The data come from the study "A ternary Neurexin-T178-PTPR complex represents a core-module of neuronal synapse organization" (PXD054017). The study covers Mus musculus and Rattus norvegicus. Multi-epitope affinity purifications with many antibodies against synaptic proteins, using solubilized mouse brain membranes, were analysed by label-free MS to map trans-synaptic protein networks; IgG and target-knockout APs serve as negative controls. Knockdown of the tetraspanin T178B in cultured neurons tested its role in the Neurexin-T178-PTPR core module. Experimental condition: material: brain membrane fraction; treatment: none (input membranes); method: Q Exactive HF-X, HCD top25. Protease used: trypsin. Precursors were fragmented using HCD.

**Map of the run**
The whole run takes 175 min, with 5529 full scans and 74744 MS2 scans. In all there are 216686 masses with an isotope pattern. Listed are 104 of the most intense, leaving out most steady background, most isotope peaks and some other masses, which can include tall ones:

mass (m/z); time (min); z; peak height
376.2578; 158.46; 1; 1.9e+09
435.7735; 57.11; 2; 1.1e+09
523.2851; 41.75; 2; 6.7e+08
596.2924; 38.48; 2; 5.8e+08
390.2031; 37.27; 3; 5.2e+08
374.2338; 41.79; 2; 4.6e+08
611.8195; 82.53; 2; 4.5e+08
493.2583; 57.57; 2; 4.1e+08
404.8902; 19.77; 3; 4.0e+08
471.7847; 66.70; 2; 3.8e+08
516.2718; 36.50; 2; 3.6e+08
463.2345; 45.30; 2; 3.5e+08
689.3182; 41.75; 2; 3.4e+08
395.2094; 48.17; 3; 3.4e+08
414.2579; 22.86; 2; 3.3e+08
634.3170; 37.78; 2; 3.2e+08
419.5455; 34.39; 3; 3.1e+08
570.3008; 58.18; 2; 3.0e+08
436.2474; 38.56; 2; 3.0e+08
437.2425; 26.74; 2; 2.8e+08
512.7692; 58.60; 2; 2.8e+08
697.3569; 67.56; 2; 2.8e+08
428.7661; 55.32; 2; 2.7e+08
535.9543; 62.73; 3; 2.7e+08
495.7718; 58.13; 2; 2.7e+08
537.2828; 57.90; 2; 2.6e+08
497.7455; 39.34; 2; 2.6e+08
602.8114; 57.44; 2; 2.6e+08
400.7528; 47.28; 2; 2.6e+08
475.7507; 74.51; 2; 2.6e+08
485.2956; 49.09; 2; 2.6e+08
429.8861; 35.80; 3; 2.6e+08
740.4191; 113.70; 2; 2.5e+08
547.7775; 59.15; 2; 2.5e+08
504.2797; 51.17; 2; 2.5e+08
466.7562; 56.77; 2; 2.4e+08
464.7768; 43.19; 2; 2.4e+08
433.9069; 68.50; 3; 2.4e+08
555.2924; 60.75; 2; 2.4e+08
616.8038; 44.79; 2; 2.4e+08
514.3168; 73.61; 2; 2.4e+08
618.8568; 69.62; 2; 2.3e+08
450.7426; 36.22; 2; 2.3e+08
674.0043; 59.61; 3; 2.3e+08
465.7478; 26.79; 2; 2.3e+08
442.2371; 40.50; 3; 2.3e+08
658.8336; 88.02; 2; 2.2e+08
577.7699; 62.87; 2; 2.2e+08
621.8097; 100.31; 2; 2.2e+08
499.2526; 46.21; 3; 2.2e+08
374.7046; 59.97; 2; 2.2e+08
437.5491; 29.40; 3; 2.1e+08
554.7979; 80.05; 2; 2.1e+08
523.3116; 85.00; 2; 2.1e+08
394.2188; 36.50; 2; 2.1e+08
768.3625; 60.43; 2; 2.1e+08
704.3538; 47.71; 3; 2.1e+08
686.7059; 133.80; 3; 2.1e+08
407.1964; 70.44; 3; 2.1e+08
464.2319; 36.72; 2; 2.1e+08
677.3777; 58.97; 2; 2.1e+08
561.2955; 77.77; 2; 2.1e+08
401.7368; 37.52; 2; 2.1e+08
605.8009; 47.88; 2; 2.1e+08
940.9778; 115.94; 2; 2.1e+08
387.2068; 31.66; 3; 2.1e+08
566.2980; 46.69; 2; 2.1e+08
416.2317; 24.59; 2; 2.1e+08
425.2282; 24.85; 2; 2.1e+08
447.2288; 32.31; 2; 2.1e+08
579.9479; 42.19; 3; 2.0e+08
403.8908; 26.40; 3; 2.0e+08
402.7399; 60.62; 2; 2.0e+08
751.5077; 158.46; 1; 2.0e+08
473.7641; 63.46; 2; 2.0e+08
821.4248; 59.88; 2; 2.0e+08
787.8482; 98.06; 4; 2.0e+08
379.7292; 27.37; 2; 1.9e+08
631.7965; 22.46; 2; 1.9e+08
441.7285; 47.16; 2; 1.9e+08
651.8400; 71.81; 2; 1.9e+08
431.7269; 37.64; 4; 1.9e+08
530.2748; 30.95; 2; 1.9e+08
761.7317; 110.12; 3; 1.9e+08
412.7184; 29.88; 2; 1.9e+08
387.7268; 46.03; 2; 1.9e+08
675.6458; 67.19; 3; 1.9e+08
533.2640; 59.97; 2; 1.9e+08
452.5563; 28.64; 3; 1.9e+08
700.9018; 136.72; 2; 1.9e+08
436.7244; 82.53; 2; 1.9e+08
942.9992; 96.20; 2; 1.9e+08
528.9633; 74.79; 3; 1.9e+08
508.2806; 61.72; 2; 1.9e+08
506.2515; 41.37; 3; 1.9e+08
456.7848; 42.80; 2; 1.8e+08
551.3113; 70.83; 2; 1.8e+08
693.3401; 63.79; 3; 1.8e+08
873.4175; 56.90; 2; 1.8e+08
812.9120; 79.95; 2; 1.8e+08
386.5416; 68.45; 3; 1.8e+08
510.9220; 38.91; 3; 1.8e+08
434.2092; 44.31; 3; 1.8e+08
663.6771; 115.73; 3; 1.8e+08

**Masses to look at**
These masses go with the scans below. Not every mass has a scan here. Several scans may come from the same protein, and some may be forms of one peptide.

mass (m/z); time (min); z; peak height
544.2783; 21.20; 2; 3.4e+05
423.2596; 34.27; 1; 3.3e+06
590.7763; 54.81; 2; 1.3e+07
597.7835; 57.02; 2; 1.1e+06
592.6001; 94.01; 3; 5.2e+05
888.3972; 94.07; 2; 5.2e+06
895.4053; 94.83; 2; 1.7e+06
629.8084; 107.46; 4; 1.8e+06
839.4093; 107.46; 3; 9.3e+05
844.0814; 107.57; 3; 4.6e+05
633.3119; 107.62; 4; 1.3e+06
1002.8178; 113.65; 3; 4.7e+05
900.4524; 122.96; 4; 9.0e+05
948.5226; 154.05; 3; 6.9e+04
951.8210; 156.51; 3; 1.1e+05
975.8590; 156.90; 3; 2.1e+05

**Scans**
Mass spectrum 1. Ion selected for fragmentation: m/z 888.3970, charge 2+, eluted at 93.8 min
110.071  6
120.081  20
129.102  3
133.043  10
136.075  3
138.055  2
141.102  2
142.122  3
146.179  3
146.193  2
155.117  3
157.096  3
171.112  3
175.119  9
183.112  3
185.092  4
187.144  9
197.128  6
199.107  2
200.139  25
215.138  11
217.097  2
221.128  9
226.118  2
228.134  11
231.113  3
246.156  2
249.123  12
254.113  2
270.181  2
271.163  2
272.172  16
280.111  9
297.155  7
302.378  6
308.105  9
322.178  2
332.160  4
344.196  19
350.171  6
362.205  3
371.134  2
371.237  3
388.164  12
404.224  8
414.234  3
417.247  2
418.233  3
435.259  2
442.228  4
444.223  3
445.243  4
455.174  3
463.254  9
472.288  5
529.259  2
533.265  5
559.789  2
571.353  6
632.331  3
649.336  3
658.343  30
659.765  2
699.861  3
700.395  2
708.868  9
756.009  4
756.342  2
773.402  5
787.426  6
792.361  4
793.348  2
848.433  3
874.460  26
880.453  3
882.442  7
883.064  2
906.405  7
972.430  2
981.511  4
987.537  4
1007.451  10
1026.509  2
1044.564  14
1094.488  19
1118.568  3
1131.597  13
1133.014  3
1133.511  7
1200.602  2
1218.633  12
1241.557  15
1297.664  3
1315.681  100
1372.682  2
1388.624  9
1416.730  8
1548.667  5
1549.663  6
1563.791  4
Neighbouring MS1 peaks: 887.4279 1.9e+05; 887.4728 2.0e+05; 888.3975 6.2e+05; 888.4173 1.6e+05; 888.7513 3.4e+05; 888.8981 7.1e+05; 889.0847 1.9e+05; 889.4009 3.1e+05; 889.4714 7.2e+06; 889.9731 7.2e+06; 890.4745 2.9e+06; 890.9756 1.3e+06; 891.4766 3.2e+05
Marked peaks:
175.119  y1 +R
246.156  y2 +A
404.224  y4 +GT
533.265  y5 +E
632.331  y6 +V
792.361  y7 +C[+57.0215]
906.405  y8 +N
1007.451  y9 +T
1094.488  y10 +S
1241.557  y11 +F
1388.624  y12 +F
1548.667  y13 +C[+57.0215]
228.134  b2 +NI
388.164  b3 +C[+57.0215]
371.134  b3-NH3
200.139  a2
455.174  internal C[+57.0215]FF
120.081  imm F
133.043  imm C(cam)
1549.663  y13 iso1
Candidates, best first:
1. NIC[+57.0215]FFSTNC[+57.0215]VEGTAR (firm)
Source protein: Sodium/potassium-transporting ATPase subunit alpha-2 (Atp1a2, Q6PIE5)

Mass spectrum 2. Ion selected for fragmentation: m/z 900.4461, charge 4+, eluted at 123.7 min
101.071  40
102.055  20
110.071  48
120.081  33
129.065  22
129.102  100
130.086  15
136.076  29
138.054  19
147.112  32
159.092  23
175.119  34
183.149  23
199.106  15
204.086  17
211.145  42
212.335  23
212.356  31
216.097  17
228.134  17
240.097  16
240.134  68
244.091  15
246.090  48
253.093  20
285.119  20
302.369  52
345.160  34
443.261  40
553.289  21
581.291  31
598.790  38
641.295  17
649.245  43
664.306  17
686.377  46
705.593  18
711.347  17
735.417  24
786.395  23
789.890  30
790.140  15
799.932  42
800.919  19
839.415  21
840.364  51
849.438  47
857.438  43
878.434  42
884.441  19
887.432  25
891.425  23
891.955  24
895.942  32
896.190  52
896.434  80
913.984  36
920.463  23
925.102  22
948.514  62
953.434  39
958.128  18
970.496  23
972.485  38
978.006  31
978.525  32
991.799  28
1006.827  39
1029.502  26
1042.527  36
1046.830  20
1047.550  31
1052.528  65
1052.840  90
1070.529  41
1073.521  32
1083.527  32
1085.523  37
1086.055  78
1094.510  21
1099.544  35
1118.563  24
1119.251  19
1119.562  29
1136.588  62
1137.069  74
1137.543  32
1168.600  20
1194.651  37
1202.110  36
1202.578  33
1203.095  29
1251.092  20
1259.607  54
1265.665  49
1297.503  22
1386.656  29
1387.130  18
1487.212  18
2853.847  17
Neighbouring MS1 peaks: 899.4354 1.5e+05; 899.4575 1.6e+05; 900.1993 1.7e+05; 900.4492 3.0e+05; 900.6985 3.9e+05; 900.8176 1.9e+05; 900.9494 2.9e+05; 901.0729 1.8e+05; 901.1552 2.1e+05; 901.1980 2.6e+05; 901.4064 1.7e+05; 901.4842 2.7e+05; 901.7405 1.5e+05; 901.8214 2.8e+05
Marked peaks:
175.119  y1 +R
735.417  y12 2+
799.932  y13 2+ +E
857.438  y14 2+ +D
913.984  y15 2+ +L
978.006  y16 2+ +Q
1042.527  y17 2+ +E
1086.055  y18 2+ +S
1136.588  y19 2+ +T
1202.110  y20 2+ +M
1259.607  y21 2+ +D
920.463  y23 3+ +LK
1006.827  y26 3+ +GSD
1052.528  y27 3+ +H
1085.523  y28 3+ +V
246.090  b2 +AC[+71.0371]
345.160  b3 +V
581.291  b5 +VH
840.364  b8 +GSD
953.434  b9 +L
598.790  b11 2+ +KD
664.306  b12 2+ +M
1118.563  b29 3+
1070.529  y9-NH3
1251.092  y21-NH3 2+
553.289  a5
895.942  prec-H2O 4+
896.190  prec-NH3 4+
101.071  imm Q
102.055  imm E
110.071  imm H
120.081  imm F
896.434  prec-NH3 4+ iso1
Candidates, best first:
1. AC[+71.0371]VVHGSDLKDMTSEQLDEILRDHTEIVFAR (fair)
Source protein: Sodium/potassium-transporting ATPase subunit alpha-2 (Atp1a2, Q6PIE5), if the peptide is right

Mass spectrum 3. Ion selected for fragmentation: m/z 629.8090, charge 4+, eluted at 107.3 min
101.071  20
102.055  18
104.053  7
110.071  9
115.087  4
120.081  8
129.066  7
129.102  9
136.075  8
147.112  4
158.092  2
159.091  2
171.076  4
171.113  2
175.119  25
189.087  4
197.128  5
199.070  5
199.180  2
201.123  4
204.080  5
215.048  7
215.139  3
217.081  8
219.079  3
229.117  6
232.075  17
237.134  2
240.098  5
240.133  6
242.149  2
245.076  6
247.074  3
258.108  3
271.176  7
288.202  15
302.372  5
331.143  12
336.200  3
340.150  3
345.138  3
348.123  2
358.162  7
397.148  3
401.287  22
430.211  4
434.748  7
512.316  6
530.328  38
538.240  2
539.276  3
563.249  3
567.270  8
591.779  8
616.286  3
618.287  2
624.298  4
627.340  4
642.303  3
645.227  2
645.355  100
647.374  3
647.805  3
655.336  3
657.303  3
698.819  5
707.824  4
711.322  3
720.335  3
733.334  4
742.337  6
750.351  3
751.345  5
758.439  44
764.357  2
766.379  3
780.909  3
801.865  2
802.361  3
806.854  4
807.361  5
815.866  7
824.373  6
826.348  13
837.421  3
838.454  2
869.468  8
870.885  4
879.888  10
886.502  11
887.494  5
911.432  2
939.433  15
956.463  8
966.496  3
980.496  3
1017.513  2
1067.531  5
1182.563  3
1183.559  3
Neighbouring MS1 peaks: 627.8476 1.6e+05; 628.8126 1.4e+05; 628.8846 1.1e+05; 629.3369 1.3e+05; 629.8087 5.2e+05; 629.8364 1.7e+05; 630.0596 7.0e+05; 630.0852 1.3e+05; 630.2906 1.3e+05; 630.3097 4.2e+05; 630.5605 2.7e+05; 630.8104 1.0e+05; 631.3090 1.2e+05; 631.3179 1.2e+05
Marked peaks:
175.119  y1 +R
288.202  y2 +L
401.287  y3 +I
530.328  y4 +E
645.355  y5 +D
758.439  y6 +L
886.502  y7 +Q
232.075  b2 +AC[+57.0215]
331.143  b3 +V
430.211  b4 +V
567.270  b5 +H
624.298  b6 +G
711.322  b7 +S
826.348  b8 +D
939.433  b9 +L
1067.531  b10 +K
1182.563  b11 +D
591.779  b11 2+
657.303  b12 2+ +M
707.824  b13 2+ +T
751.345  b14 2+ +S
815.866  b15 2+ +E
879.888  b16 2+ +Q
158.092  y1-NH3
271.176  y2-NH3
512.316  y4-H2O
627.340  y5-H2O
869.468  y7-NH3
434.748  y7-H2O 2+
837.421  y14-NH3 2+
698.819  b13-H2O 2+
742.337  b14-H2O 2+
806.854  b15-H2O 2+
870.885  b16-H2O 2+
204.080  a2
539.276  a5
911.432  a9
171.076  internal TS-H2O
189.087  internal TS
199.070  internal SE-H2O
201.123  internal DL-CO
217.081  internal SE
219.079  internal DM-CO
229.117  internal DL
237.134  internal VH
240.098  internal EQ-H2O
242.149  internal QL
245.076  internal DE
247.074  internal DM
258.108  internal EQ
336.200  internal VVH
340.150  internal LDE-H2O
345.138  internal SEQ
348.123  internal DMT
358.162  internal LDE
397.148  internal HGSD
101.071  imm Q
102.055  imm E
104.053  imm M
110.071  imm H
807.361  b15-H2O 2+ iso1
887.494  y7 iso1
1183.559  b11 iso1
Candidates, best first:
1. AC[+57.0215]VVHGSDLKDMTSEQLDEILR (firm)
Source protein: Sodium/potassium-transporting ATPase subunit alpha-2 (Atp1a2, Q6PIE5)

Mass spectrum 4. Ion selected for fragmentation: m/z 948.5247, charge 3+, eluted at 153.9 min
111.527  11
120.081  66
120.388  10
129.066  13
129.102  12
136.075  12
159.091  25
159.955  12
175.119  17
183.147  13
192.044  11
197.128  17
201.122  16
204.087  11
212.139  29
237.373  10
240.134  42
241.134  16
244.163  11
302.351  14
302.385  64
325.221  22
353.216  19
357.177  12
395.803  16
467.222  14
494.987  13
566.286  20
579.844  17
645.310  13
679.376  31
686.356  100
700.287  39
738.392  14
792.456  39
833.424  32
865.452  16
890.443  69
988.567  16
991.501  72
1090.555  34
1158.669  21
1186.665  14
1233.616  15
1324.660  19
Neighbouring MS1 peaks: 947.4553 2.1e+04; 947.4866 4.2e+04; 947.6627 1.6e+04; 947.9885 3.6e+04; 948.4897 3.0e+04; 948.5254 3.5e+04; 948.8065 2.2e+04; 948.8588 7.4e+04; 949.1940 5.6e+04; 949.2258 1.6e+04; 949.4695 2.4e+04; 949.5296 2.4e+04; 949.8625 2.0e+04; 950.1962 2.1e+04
Marked peaks:
175.119  y1 +R
686.356  y7
833.424  y8 +F
890.443  y9 +G
991.501  y10 +T
1090.555  y11 +V
1324.660  y13 +SF
201.122  b2 +IS
467.222  b4 +HE
566.286  b5 +V
679.376  b6 +L
792.456  b7 +L
988.567  b9 +PV
1158.669  b11 +LG
579.844  b11 2+
129.066  internal GA
197.128  internal PV
120.081  imm F
Candidates, best first:
1. ISHEVLLPVLGFLTSFVTGFPSGAQAR (firm)
Source protein: WD repeat-containing protein 81 (Wdr81, Q5ND34)

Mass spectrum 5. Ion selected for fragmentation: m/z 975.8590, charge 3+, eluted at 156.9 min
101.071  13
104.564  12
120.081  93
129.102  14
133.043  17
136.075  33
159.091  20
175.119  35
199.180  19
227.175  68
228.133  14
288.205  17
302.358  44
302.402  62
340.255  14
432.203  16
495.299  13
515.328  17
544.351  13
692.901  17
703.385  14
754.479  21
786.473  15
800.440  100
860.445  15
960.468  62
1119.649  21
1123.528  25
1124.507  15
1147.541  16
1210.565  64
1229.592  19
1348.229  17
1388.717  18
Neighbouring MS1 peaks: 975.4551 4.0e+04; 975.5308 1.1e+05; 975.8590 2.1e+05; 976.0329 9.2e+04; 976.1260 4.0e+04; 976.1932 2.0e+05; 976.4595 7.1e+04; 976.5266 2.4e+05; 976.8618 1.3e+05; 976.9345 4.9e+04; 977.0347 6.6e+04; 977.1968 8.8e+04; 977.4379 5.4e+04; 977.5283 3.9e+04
Marked peaks:
175.119  y1 +R
288.205  y2 +L
515.328  y5 +GVA
703.385  y7 +GM
800.440  y8 +P
960.468  y9 +C[+57.0215]
1123.528  y10 +Y
1210.565  y11 +S
227.175  b2 +IL
340.255  b3 +I
544.351  b5 +FG
199.180  a2
228.133  internal GVA
120.081  imm F
133.043  imm C(cam)
136.075  imm Y
Candidates, best first:
1. ILIFGLLEETALAAFLSYC[+57.0215]PGMGVALR (good)
Source protein: Sodium/potassium-transporting ATPase subunit alpha-2 (Atp1a2, Q6PIE5)

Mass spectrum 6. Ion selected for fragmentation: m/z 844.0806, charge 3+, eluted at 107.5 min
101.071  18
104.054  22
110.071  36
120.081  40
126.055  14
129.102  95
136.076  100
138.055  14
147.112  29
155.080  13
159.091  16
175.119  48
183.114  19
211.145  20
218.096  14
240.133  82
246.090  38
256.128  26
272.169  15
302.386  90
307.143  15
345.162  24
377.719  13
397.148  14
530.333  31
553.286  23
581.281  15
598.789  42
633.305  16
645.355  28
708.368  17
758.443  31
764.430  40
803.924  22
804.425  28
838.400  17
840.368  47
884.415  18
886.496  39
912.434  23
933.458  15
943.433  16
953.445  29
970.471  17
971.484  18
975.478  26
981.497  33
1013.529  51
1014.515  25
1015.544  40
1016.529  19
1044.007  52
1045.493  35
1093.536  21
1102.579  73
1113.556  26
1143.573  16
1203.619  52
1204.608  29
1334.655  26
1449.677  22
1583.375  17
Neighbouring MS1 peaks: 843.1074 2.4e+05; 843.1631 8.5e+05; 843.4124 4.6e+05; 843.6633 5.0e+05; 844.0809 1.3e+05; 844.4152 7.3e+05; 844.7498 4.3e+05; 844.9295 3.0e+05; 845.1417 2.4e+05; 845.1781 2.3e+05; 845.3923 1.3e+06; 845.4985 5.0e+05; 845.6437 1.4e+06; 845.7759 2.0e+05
Relative to scan 3, this peptide measures about 14.01 Da heavier. The peaks in common include scan 3's y1, y4, y5, y6 and y7. Moved by the same mass: that scan's b2 to 246.090, b3 to 345.162, b5 to 581.281, b8 to 840.368, b9 to 953.445.
Marked peaks:
175.119  y1 +R
530.333  y4 +EIL
645.355  y5 +D
758.443  y6 +L
886.496  y7 +Q
1015.544  y8 +E
1102.579  y9 +S
1203.619  y10 +T
1334.655  y11 +M
1449.677  y12 +D
975.478  y17 2+
1044.007  y18 2+ +H
1093.536  y19 2+ +V
246.090  b2 +AC[+71.0371]
345.162  b3 +V
581.281  b5 +VH
840.368  b8 +GSD
953.445  b9 +L
598.789  b11 2+ +KD
943.433  b17 2+
218.096  a2
553.286  a5
838.400  prec-NH3 3+
397.148  internal HGSD
101.071  imm Q
104.054  imm M
110.071  imm H
1204.608  y10 iso1
Candidates, best first:
1. AC[+71.0371]VVHGSDLKDMTSEQLDEILR (fair)
Source protein: Sodium/potassium-transporting ATPase subunit alpha-2 (Atp1a2, Q6PIE5), if the peptide is right

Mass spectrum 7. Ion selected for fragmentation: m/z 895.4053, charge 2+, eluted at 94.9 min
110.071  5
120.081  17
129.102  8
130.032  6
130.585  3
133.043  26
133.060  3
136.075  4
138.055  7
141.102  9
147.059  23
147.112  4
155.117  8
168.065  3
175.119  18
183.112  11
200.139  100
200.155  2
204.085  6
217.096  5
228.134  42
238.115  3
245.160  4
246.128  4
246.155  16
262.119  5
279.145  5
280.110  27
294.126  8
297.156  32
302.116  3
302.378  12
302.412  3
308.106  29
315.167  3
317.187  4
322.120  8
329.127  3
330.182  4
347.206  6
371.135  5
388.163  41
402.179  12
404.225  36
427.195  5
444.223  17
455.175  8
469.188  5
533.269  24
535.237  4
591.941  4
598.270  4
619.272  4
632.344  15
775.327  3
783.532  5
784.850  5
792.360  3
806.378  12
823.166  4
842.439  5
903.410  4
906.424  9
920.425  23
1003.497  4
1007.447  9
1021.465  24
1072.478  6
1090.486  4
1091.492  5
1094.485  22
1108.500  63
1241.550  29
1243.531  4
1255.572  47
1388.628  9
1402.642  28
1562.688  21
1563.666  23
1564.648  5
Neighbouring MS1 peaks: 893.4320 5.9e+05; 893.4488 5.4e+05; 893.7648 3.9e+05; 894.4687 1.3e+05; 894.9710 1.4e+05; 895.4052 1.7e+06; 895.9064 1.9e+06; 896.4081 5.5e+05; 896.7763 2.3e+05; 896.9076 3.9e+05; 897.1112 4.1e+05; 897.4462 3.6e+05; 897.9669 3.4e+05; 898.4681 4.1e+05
Compared with scan 1, this peptide measures about 14.02 Da heavier. The peaks in common include that scan's b2, b3, y1, y2, y4, y5 and y6. Shifted by that mass: scan 1's y7 to 806.378, y8 to 920.425, y9 to 1021.465, y10 to 1108.500, y11 to 1255.572.
Marked peaks:
175.119  y1 +R
246.155  y2 +A
347.206  y3 +T
404.225  y4 +G
533.269  y5 +E
632.344  y6 +V
806.378  y7 +C[+71.0371]
920.425  y8 +N
1021.465  y9 +T
1108.500  y10 +S
1255.572  y11 +F
1402.642  y12 +F
1562.688  y13 +C[+57.0215]
228.134  b2 +NI
388.163  b3 +C[+57.0215]
535.237  b4 +F
330.182  y3-NH3
903.410  y8-NH3
1090.486  y10-H2O
1091.492  y10-NH3
619.272  y11-H2O 2+
371.135  b3-NH3
200.139  a2
280.110  internal C[+57.0215]F-CO
308.106  internal C[+57.0215]F
455.175  internal C[+57.0215]FF
120.081  imm F
133.043  imm C(cam)
1563.666  y13 iso1
1564.648  y13 iso2
Candidates, best first:
1. NIC[+57.0215]FFSTNC[+71.0371]VEGTAR (good)
Source protein: Sodium/potassium-transporting ATPase subunit alpha-2 (Atp1a2, Q6PIE5)

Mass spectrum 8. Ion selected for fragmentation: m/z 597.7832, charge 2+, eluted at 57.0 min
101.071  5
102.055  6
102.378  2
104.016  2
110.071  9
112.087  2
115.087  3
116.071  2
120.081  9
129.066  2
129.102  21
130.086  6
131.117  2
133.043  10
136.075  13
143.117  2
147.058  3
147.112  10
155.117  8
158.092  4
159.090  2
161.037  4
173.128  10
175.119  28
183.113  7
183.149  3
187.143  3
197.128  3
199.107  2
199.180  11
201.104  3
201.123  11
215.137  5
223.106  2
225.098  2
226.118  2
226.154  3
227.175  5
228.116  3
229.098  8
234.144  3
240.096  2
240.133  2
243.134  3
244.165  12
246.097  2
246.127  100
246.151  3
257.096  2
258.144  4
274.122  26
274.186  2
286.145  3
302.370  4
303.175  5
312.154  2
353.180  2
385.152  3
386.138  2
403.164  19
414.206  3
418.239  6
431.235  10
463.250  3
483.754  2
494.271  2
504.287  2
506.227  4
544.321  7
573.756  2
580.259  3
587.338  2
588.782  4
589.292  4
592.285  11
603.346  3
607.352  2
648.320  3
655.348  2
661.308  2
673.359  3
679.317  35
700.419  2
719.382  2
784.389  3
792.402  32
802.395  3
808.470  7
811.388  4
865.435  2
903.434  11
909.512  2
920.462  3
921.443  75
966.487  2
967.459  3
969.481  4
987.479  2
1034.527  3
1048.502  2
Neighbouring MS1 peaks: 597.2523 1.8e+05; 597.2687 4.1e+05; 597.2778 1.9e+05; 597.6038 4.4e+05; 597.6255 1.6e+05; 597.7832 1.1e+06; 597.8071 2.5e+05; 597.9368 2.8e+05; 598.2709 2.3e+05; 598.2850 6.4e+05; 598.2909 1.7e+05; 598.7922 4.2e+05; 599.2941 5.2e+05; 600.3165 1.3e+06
Marked peaks:
175.119  y1 +R
274.186  y2 +V
418.239  y4 +GS
592.285  y5 +C[+71.0371]
679.317  y6 +S
792.402  y7 +L
921.443  y8 +E
1034.527  y9 +I
274.122  b2 +C[+57.0215]I
403.164  b3 +E
158.092  y1-NH3
661.308  y6-H2O
903.434  y8-H2O
385.152  b3-H2O
133.043  a1
246.127  a2
588.782  prec-H2O 2+
173.128  internal LS-CO
183.113  internal LS-H2O
201.123  internal LS
215.137  internal IE-CO
243.134  internal IE
102.055  imm E
112.087  imm R-NH3
589.292  prec-H2O 2+ iso1
Candidates, best first:
1. C[+57.0215]IELSC[+71.0371]GSVR (good)
Source protein: Sodium/potassium-transporting ATPase subunit alpha-2 (Atp1a2, Q6PIE5)

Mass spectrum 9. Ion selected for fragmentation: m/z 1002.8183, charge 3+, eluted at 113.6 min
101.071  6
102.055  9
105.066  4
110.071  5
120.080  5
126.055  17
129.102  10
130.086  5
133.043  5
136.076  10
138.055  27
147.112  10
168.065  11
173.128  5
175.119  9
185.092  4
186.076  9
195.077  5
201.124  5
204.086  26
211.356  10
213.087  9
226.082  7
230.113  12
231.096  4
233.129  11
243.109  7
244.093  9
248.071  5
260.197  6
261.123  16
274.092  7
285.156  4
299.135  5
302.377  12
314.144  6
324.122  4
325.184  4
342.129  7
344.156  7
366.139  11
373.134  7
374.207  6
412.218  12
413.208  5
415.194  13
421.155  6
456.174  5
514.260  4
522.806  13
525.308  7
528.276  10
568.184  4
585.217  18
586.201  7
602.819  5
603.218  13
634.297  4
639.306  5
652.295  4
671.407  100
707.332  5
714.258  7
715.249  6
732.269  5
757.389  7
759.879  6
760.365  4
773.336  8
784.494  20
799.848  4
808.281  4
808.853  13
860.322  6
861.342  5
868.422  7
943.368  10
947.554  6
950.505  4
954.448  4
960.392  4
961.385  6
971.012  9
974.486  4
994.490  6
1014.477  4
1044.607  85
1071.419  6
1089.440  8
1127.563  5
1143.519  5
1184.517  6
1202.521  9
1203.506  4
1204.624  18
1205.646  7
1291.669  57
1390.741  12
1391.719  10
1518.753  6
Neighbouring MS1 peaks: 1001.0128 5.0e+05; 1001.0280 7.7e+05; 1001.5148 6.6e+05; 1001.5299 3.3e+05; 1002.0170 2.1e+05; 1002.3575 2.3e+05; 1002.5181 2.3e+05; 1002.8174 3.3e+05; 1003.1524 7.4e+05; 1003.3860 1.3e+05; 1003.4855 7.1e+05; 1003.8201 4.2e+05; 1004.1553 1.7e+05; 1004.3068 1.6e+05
Marked peaks:
147.112  y1 +K
260.197  y2 +L
671.407  y6
784.494  y7 +L
947.554  y8 +Y
1044.607  y9 +P
522.806  y9 2+
1204.624  y10 +C[+57.0215]
602.819  y10 2+
1291.669  y11 +S
1390.741  y12 +V
231.096  b2 +ET
603.218  b5 +ENE
732.269  b6 +E
860.322  b7 +Q
961.385  b8 +T
1089.440  b9 +Q
1202.521  b10 +L
129.102  y1-H2O
130.086  y1-NH3
950.505  y17-H2O 2+
213.087  b2-H2O
342.129  b3-H2O
456.174  b4-H2O
585.217  b5-H2O
586.201  b5-NH3
714.258  b6-H2O
715.249  b6-NH3
943.368  b8-H2O
1071.419  b9-H2O
1184.517  b10-H2O
102.055  a1
185.092  internal PS
226.082  internal EN-H2O
230.113  internal QT
233.129  internal PY-CO
243.109  internal QN
244.093  internal EN
248.071  internal SC[+57.0215]
261.123  internal PY
285.156  internal NAV
299.135  internal PSN
314.144  internal QNA
344.156  internal TQN
373.134  internal ENE
374.207  internal PYL
412.218  internal LPSN
413.208  internal QNAV
415.194  internal TQNA
421.155  internal C[+57.0215]PY
525.308  internal PSNLL
101.071  imm Q
133.043  imm C(cam)
136.076  imm Y
1203.506  b10 iso1
1205.646  y10 iso1
Candidates, best first:
1. ETENEEQTQLTQNAVSC[+57.0215]PYLPSNLLK (firm)
Source protein: Potassium voltage-gated channel subfamily A member 4 (Kcna4, Q61423)

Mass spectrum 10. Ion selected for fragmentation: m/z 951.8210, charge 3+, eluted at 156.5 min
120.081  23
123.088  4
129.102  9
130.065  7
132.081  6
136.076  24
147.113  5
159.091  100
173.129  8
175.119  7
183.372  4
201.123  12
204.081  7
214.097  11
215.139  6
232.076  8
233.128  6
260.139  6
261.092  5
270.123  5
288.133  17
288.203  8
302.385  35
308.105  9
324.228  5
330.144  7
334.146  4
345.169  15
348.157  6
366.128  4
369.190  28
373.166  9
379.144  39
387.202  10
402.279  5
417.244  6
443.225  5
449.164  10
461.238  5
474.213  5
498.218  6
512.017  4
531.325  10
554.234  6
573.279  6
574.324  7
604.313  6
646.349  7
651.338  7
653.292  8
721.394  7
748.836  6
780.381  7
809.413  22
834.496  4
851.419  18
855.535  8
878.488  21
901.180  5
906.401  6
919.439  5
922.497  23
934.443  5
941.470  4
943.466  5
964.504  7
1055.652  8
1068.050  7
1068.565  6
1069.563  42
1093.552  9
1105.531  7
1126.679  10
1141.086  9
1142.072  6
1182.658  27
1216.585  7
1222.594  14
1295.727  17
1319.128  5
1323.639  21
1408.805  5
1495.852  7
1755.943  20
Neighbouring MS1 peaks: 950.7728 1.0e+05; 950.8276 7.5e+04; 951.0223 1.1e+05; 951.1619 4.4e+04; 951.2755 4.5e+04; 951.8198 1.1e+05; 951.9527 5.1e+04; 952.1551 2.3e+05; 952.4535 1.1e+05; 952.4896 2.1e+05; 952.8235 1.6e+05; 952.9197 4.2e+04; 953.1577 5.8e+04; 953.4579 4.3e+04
Marked peaks:
147.113  y1 +K
402.279  y3 +VR
531.325  y4 +E
646.349  y5 +D
809.413  y6 +Y
922.497  y7 +I
1069.563  y8 +F
1182.658  y9 +I
1295.727  y10 +L
1408.805  y11 +L
1495.852  y12 +S
1755.943  y14 +PY
878.488  y14 2+
1141.086  y18 2+
201.123  b2 +VT
387.202  b3 +W
573.279  b4 +W
129.102  y1-H2O
369.190  b3-H2O
173.129  a2
204.081  internal C[+57.0215]A-CO
232.076  internal C[+57.0215]A
260.139  internal TW-CO
270.123  internal TW-H2O
288.133  internal TW
308.105  internal FC[+57.0215]
330.144  internal PYS-H2O
345.169  internal WW-CO
348.157  internal PYS
373.166  internal WW
379.144  internal FC[+57.0215]A
461.238  internal PYSL
474.213  internal TWW
574.324  internal PYSLL
120.081  imm F
136.076  imm Y
159.091  imm W
Candidates, best first:
1. VTWWFC[+57.0215]AFPYSLLIFIYDEVRK (firm)
Source protein: Sodium/potassium-transporting ATPase subunit alpha-2 (Atp1a2, Q6PIE5)

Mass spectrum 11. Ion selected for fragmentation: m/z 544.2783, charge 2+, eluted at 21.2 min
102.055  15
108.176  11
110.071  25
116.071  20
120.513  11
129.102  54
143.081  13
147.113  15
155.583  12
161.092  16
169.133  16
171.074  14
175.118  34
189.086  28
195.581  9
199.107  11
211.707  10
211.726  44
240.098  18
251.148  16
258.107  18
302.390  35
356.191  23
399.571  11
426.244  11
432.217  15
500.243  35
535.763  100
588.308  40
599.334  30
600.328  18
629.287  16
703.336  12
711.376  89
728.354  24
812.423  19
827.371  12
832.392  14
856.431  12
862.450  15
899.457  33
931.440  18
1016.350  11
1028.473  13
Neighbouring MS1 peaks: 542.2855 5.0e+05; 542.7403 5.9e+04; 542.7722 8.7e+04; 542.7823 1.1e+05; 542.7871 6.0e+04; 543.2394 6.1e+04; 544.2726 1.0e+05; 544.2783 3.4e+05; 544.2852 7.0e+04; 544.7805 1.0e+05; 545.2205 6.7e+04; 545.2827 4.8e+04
Marked peaks:
175.118  y1 +R
588.308  y5
703.336  y6 +D
931.440  y8 +VE
500.243  b4
629.287  b5 +E
728.354  b6 +V
535.763  prec-NH3 2+
102.055  imm E
Candidates, best first:
1. RVEDEVQGR (firm)
Source protein: WD repeat-containing protein 81 (Wdr81, Q5ND34)
Probably mixed in: STSTPTSPGPR/2 at m/z 544.27, with b2 189.086, y4 426.244, y7 711.376, y8 812.423, y9 899.457

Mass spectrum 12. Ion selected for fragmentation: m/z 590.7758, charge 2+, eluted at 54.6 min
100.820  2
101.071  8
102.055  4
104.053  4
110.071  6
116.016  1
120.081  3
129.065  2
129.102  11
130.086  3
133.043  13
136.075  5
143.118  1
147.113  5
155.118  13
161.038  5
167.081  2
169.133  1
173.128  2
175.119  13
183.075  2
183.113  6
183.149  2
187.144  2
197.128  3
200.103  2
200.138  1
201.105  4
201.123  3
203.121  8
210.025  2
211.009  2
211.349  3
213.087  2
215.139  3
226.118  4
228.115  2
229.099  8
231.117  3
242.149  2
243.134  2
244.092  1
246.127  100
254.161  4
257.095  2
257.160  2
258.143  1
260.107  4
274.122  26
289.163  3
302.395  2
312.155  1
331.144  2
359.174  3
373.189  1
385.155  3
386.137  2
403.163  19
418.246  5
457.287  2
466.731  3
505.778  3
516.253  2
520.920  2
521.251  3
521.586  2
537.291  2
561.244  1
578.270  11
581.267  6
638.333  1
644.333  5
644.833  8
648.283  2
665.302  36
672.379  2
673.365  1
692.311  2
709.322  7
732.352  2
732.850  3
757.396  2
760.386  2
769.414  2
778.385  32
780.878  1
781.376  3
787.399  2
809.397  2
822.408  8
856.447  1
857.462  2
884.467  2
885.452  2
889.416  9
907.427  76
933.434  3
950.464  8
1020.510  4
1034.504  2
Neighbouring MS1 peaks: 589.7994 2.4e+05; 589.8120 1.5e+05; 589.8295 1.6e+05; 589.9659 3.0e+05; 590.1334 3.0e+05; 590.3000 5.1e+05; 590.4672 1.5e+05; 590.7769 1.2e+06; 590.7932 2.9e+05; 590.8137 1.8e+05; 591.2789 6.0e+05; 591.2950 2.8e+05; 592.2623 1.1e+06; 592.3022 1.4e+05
Against scan 8, the neutral mass is about 14.01 Da lighter. The peaks in common include that scan's b2, b3 and y1. Moved by the same mass: scan 8's y5 to 578.270, y6 to 665.302, y7 to 778.385, y8 to 907.427, y9 to 1020.510.
Marked peaks:
175.119  y1 +R
578.270  y5
665.302  y6 +S
778.385  y7 +L
907.427  y8 +E
1020.510  y9 +I
274.122  b2 +C[+57.0215]I
403.163  b3 +E
516.253  b4 +L
257.160  y2-NH3
561.244  y5-NH3
889.416  y8-H2O
385.155  b3-H2O
133.043  a1
246.127  a2
173.128  internal LS-CO
183.113  internal LS-H2O
201.123  internal LS
215.139  internal IE-CO
243.134  internal IE
102.055  imm E
Candidates, best first:
1. C[+57.0215]IELSC[+57.0215]GSVR (firm)
Source protein: Sodium/potassium-transporting ATPase subunit alpha-2 (Atp1a2, Q6PIE5)

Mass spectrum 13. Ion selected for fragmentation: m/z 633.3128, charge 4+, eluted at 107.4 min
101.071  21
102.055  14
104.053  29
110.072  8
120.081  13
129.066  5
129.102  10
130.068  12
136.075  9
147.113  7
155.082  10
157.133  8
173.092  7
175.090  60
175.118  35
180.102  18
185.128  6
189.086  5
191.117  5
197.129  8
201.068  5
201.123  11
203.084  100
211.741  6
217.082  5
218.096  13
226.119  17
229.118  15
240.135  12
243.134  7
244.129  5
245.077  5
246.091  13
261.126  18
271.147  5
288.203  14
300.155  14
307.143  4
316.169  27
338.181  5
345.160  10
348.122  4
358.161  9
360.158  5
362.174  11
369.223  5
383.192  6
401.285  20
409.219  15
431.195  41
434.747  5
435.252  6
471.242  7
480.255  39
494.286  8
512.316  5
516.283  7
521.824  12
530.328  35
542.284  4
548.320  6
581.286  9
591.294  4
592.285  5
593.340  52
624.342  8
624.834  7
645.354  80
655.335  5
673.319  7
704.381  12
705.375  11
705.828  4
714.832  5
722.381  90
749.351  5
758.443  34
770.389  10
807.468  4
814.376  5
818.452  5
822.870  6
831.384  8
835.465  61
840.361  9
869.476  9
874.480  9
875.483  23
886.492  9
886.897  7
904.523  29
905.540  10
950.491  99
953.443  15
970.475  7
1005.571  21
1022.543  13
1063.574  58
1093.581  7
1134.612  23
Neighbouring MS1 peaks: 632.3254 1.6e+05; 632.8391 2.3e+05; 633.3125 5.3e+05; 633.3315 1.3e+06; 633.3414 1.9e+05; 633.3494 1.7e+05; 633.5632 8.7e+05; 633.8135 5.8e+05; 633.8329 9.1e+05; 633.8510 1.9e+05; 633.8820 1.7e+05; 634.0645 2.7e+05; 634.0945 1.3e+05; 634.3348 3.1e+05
Relative to scan 3, this peptide measures about 14.02 Da heavier. Shared peaks include scan 3's y1, y2, y3, y4, y5, y6 and y7. Shifted by that mass: that scan's b2 to 246.091, b3 to 345.160, b5 to 581.286, b8 to 840.361, b9 to 953.443.
Marked peaks:
175.118  y1 +R
288.203  y2 +L
401.285  y3 +I
530.328  y4 +E
645.354  y5 +D
758.443  y6 +L
886.492  y7 +Q
246.091  b2 +AC[+71.0371]
345.160  b3 +V
581.286  b5 +VH
840.361  b8 +GSD
953.443  b9 +L
714.832  b13 2+
822.870  b15 2+ +SE
886.897  b16 2+ +Q
512.316  y4-H2O
869.476  y7-NH3
434.747  y7-H2O 2+
705.828  b13-H2O 2+
749.351  b14-H2O 2+
218.096  a2
348.122  internal DMT
358.161  internal LDE
471.242  internal LDEI
101.071  imm Q
102.055  imm E
104.053  imm M
110.072  imm H
Candidates, best first:
1. AC[+71.0371]VVHGSDLKDMTSEQLDEILR (fair)
Source protein: Sodium/potassium-transporting ATPase subunit alpha-2 (Atp1a2, Q6PIE5), if the peptide is right

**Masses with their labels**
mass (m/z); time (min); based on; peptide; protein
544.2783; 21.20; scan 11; RVEDEVQGR; Wdr81
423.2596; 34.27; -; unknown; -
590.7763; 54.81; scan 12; C[+57.0215]IELSC[+57.0215]GSVR; Atp1a2
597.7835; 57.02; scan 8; C[+57.0215]IELSC[+71.0371]GSVR; Atp1a2
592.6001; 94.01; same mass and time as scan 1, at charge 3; NIC[+57.0215]FFSTNC[+57.0215]VEGTAR; Atp1a2
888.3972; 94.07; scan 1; NIC[+57.0215]FFSTNC[+57.0215]VEGTAR; Atp1a2
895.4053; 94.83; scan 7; NIC[+57.0215]FFSTNC[+71.0371]VEGTAR; Atp1a2
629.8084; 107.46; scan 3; AC[+57.0215]VVHGSDLKDMTSEQLDEILR; Atp1a2
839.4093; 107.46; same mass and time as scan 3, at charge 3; AC[+57.0215]VVHGSDLKDMTSEQLDEILR; Atp1a2
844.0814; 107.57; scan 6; AC[+71.0371]VVHGSDLKDMTSEQLDEILR (uncertain); Atp1a2, if the peptide is right
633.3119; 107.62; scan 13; AC[+71.0371]VVHGSDLKDMTSEQLDEILR (uncertain); Atp1a2, if the peptide is right
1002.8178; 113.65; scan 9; ETENEEQTQLTQNAVSC[+57.0215]PYLPSNLLK; Kcna4
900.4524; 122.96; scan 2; AC[+71.0371]VVHGSDLKDMTSEQLDEILRDHTEIVFAR (uncertain); Atp1a2, if the peptide is right
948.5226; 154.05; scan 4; ISHEVLLPVLGFLTSFVTGFPSGAQAR; Wdr81
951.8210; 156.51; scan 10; VTWWFC[+57.0215]AFPYSLLIFIYDEVRK; Atp1a2
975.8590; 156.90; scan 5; ILIFGLLEETALAAFLSYC[+57.0215]PGMGVALR; Atp1a2

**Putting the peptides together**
- Scans 1, 3, 5, 7, 8, 10 and 12: 5 peptides of Sodium/potassium-transporting ATPase subunit alpha-2 (Atp1a2, Q6PIE5). These scans cover residues 239-253, 457-466, 659-680, 950-976 and 982-1003 of its 1020 residues. Scans 2, 6 and 13 may belong here too.
- Scans 4 and 11: 2 peptides of WD repeat-containing protein 81 (Wdr81, Q5ND34). These scans cover residues 887-895 and 1361-1387 of its 1934 residues.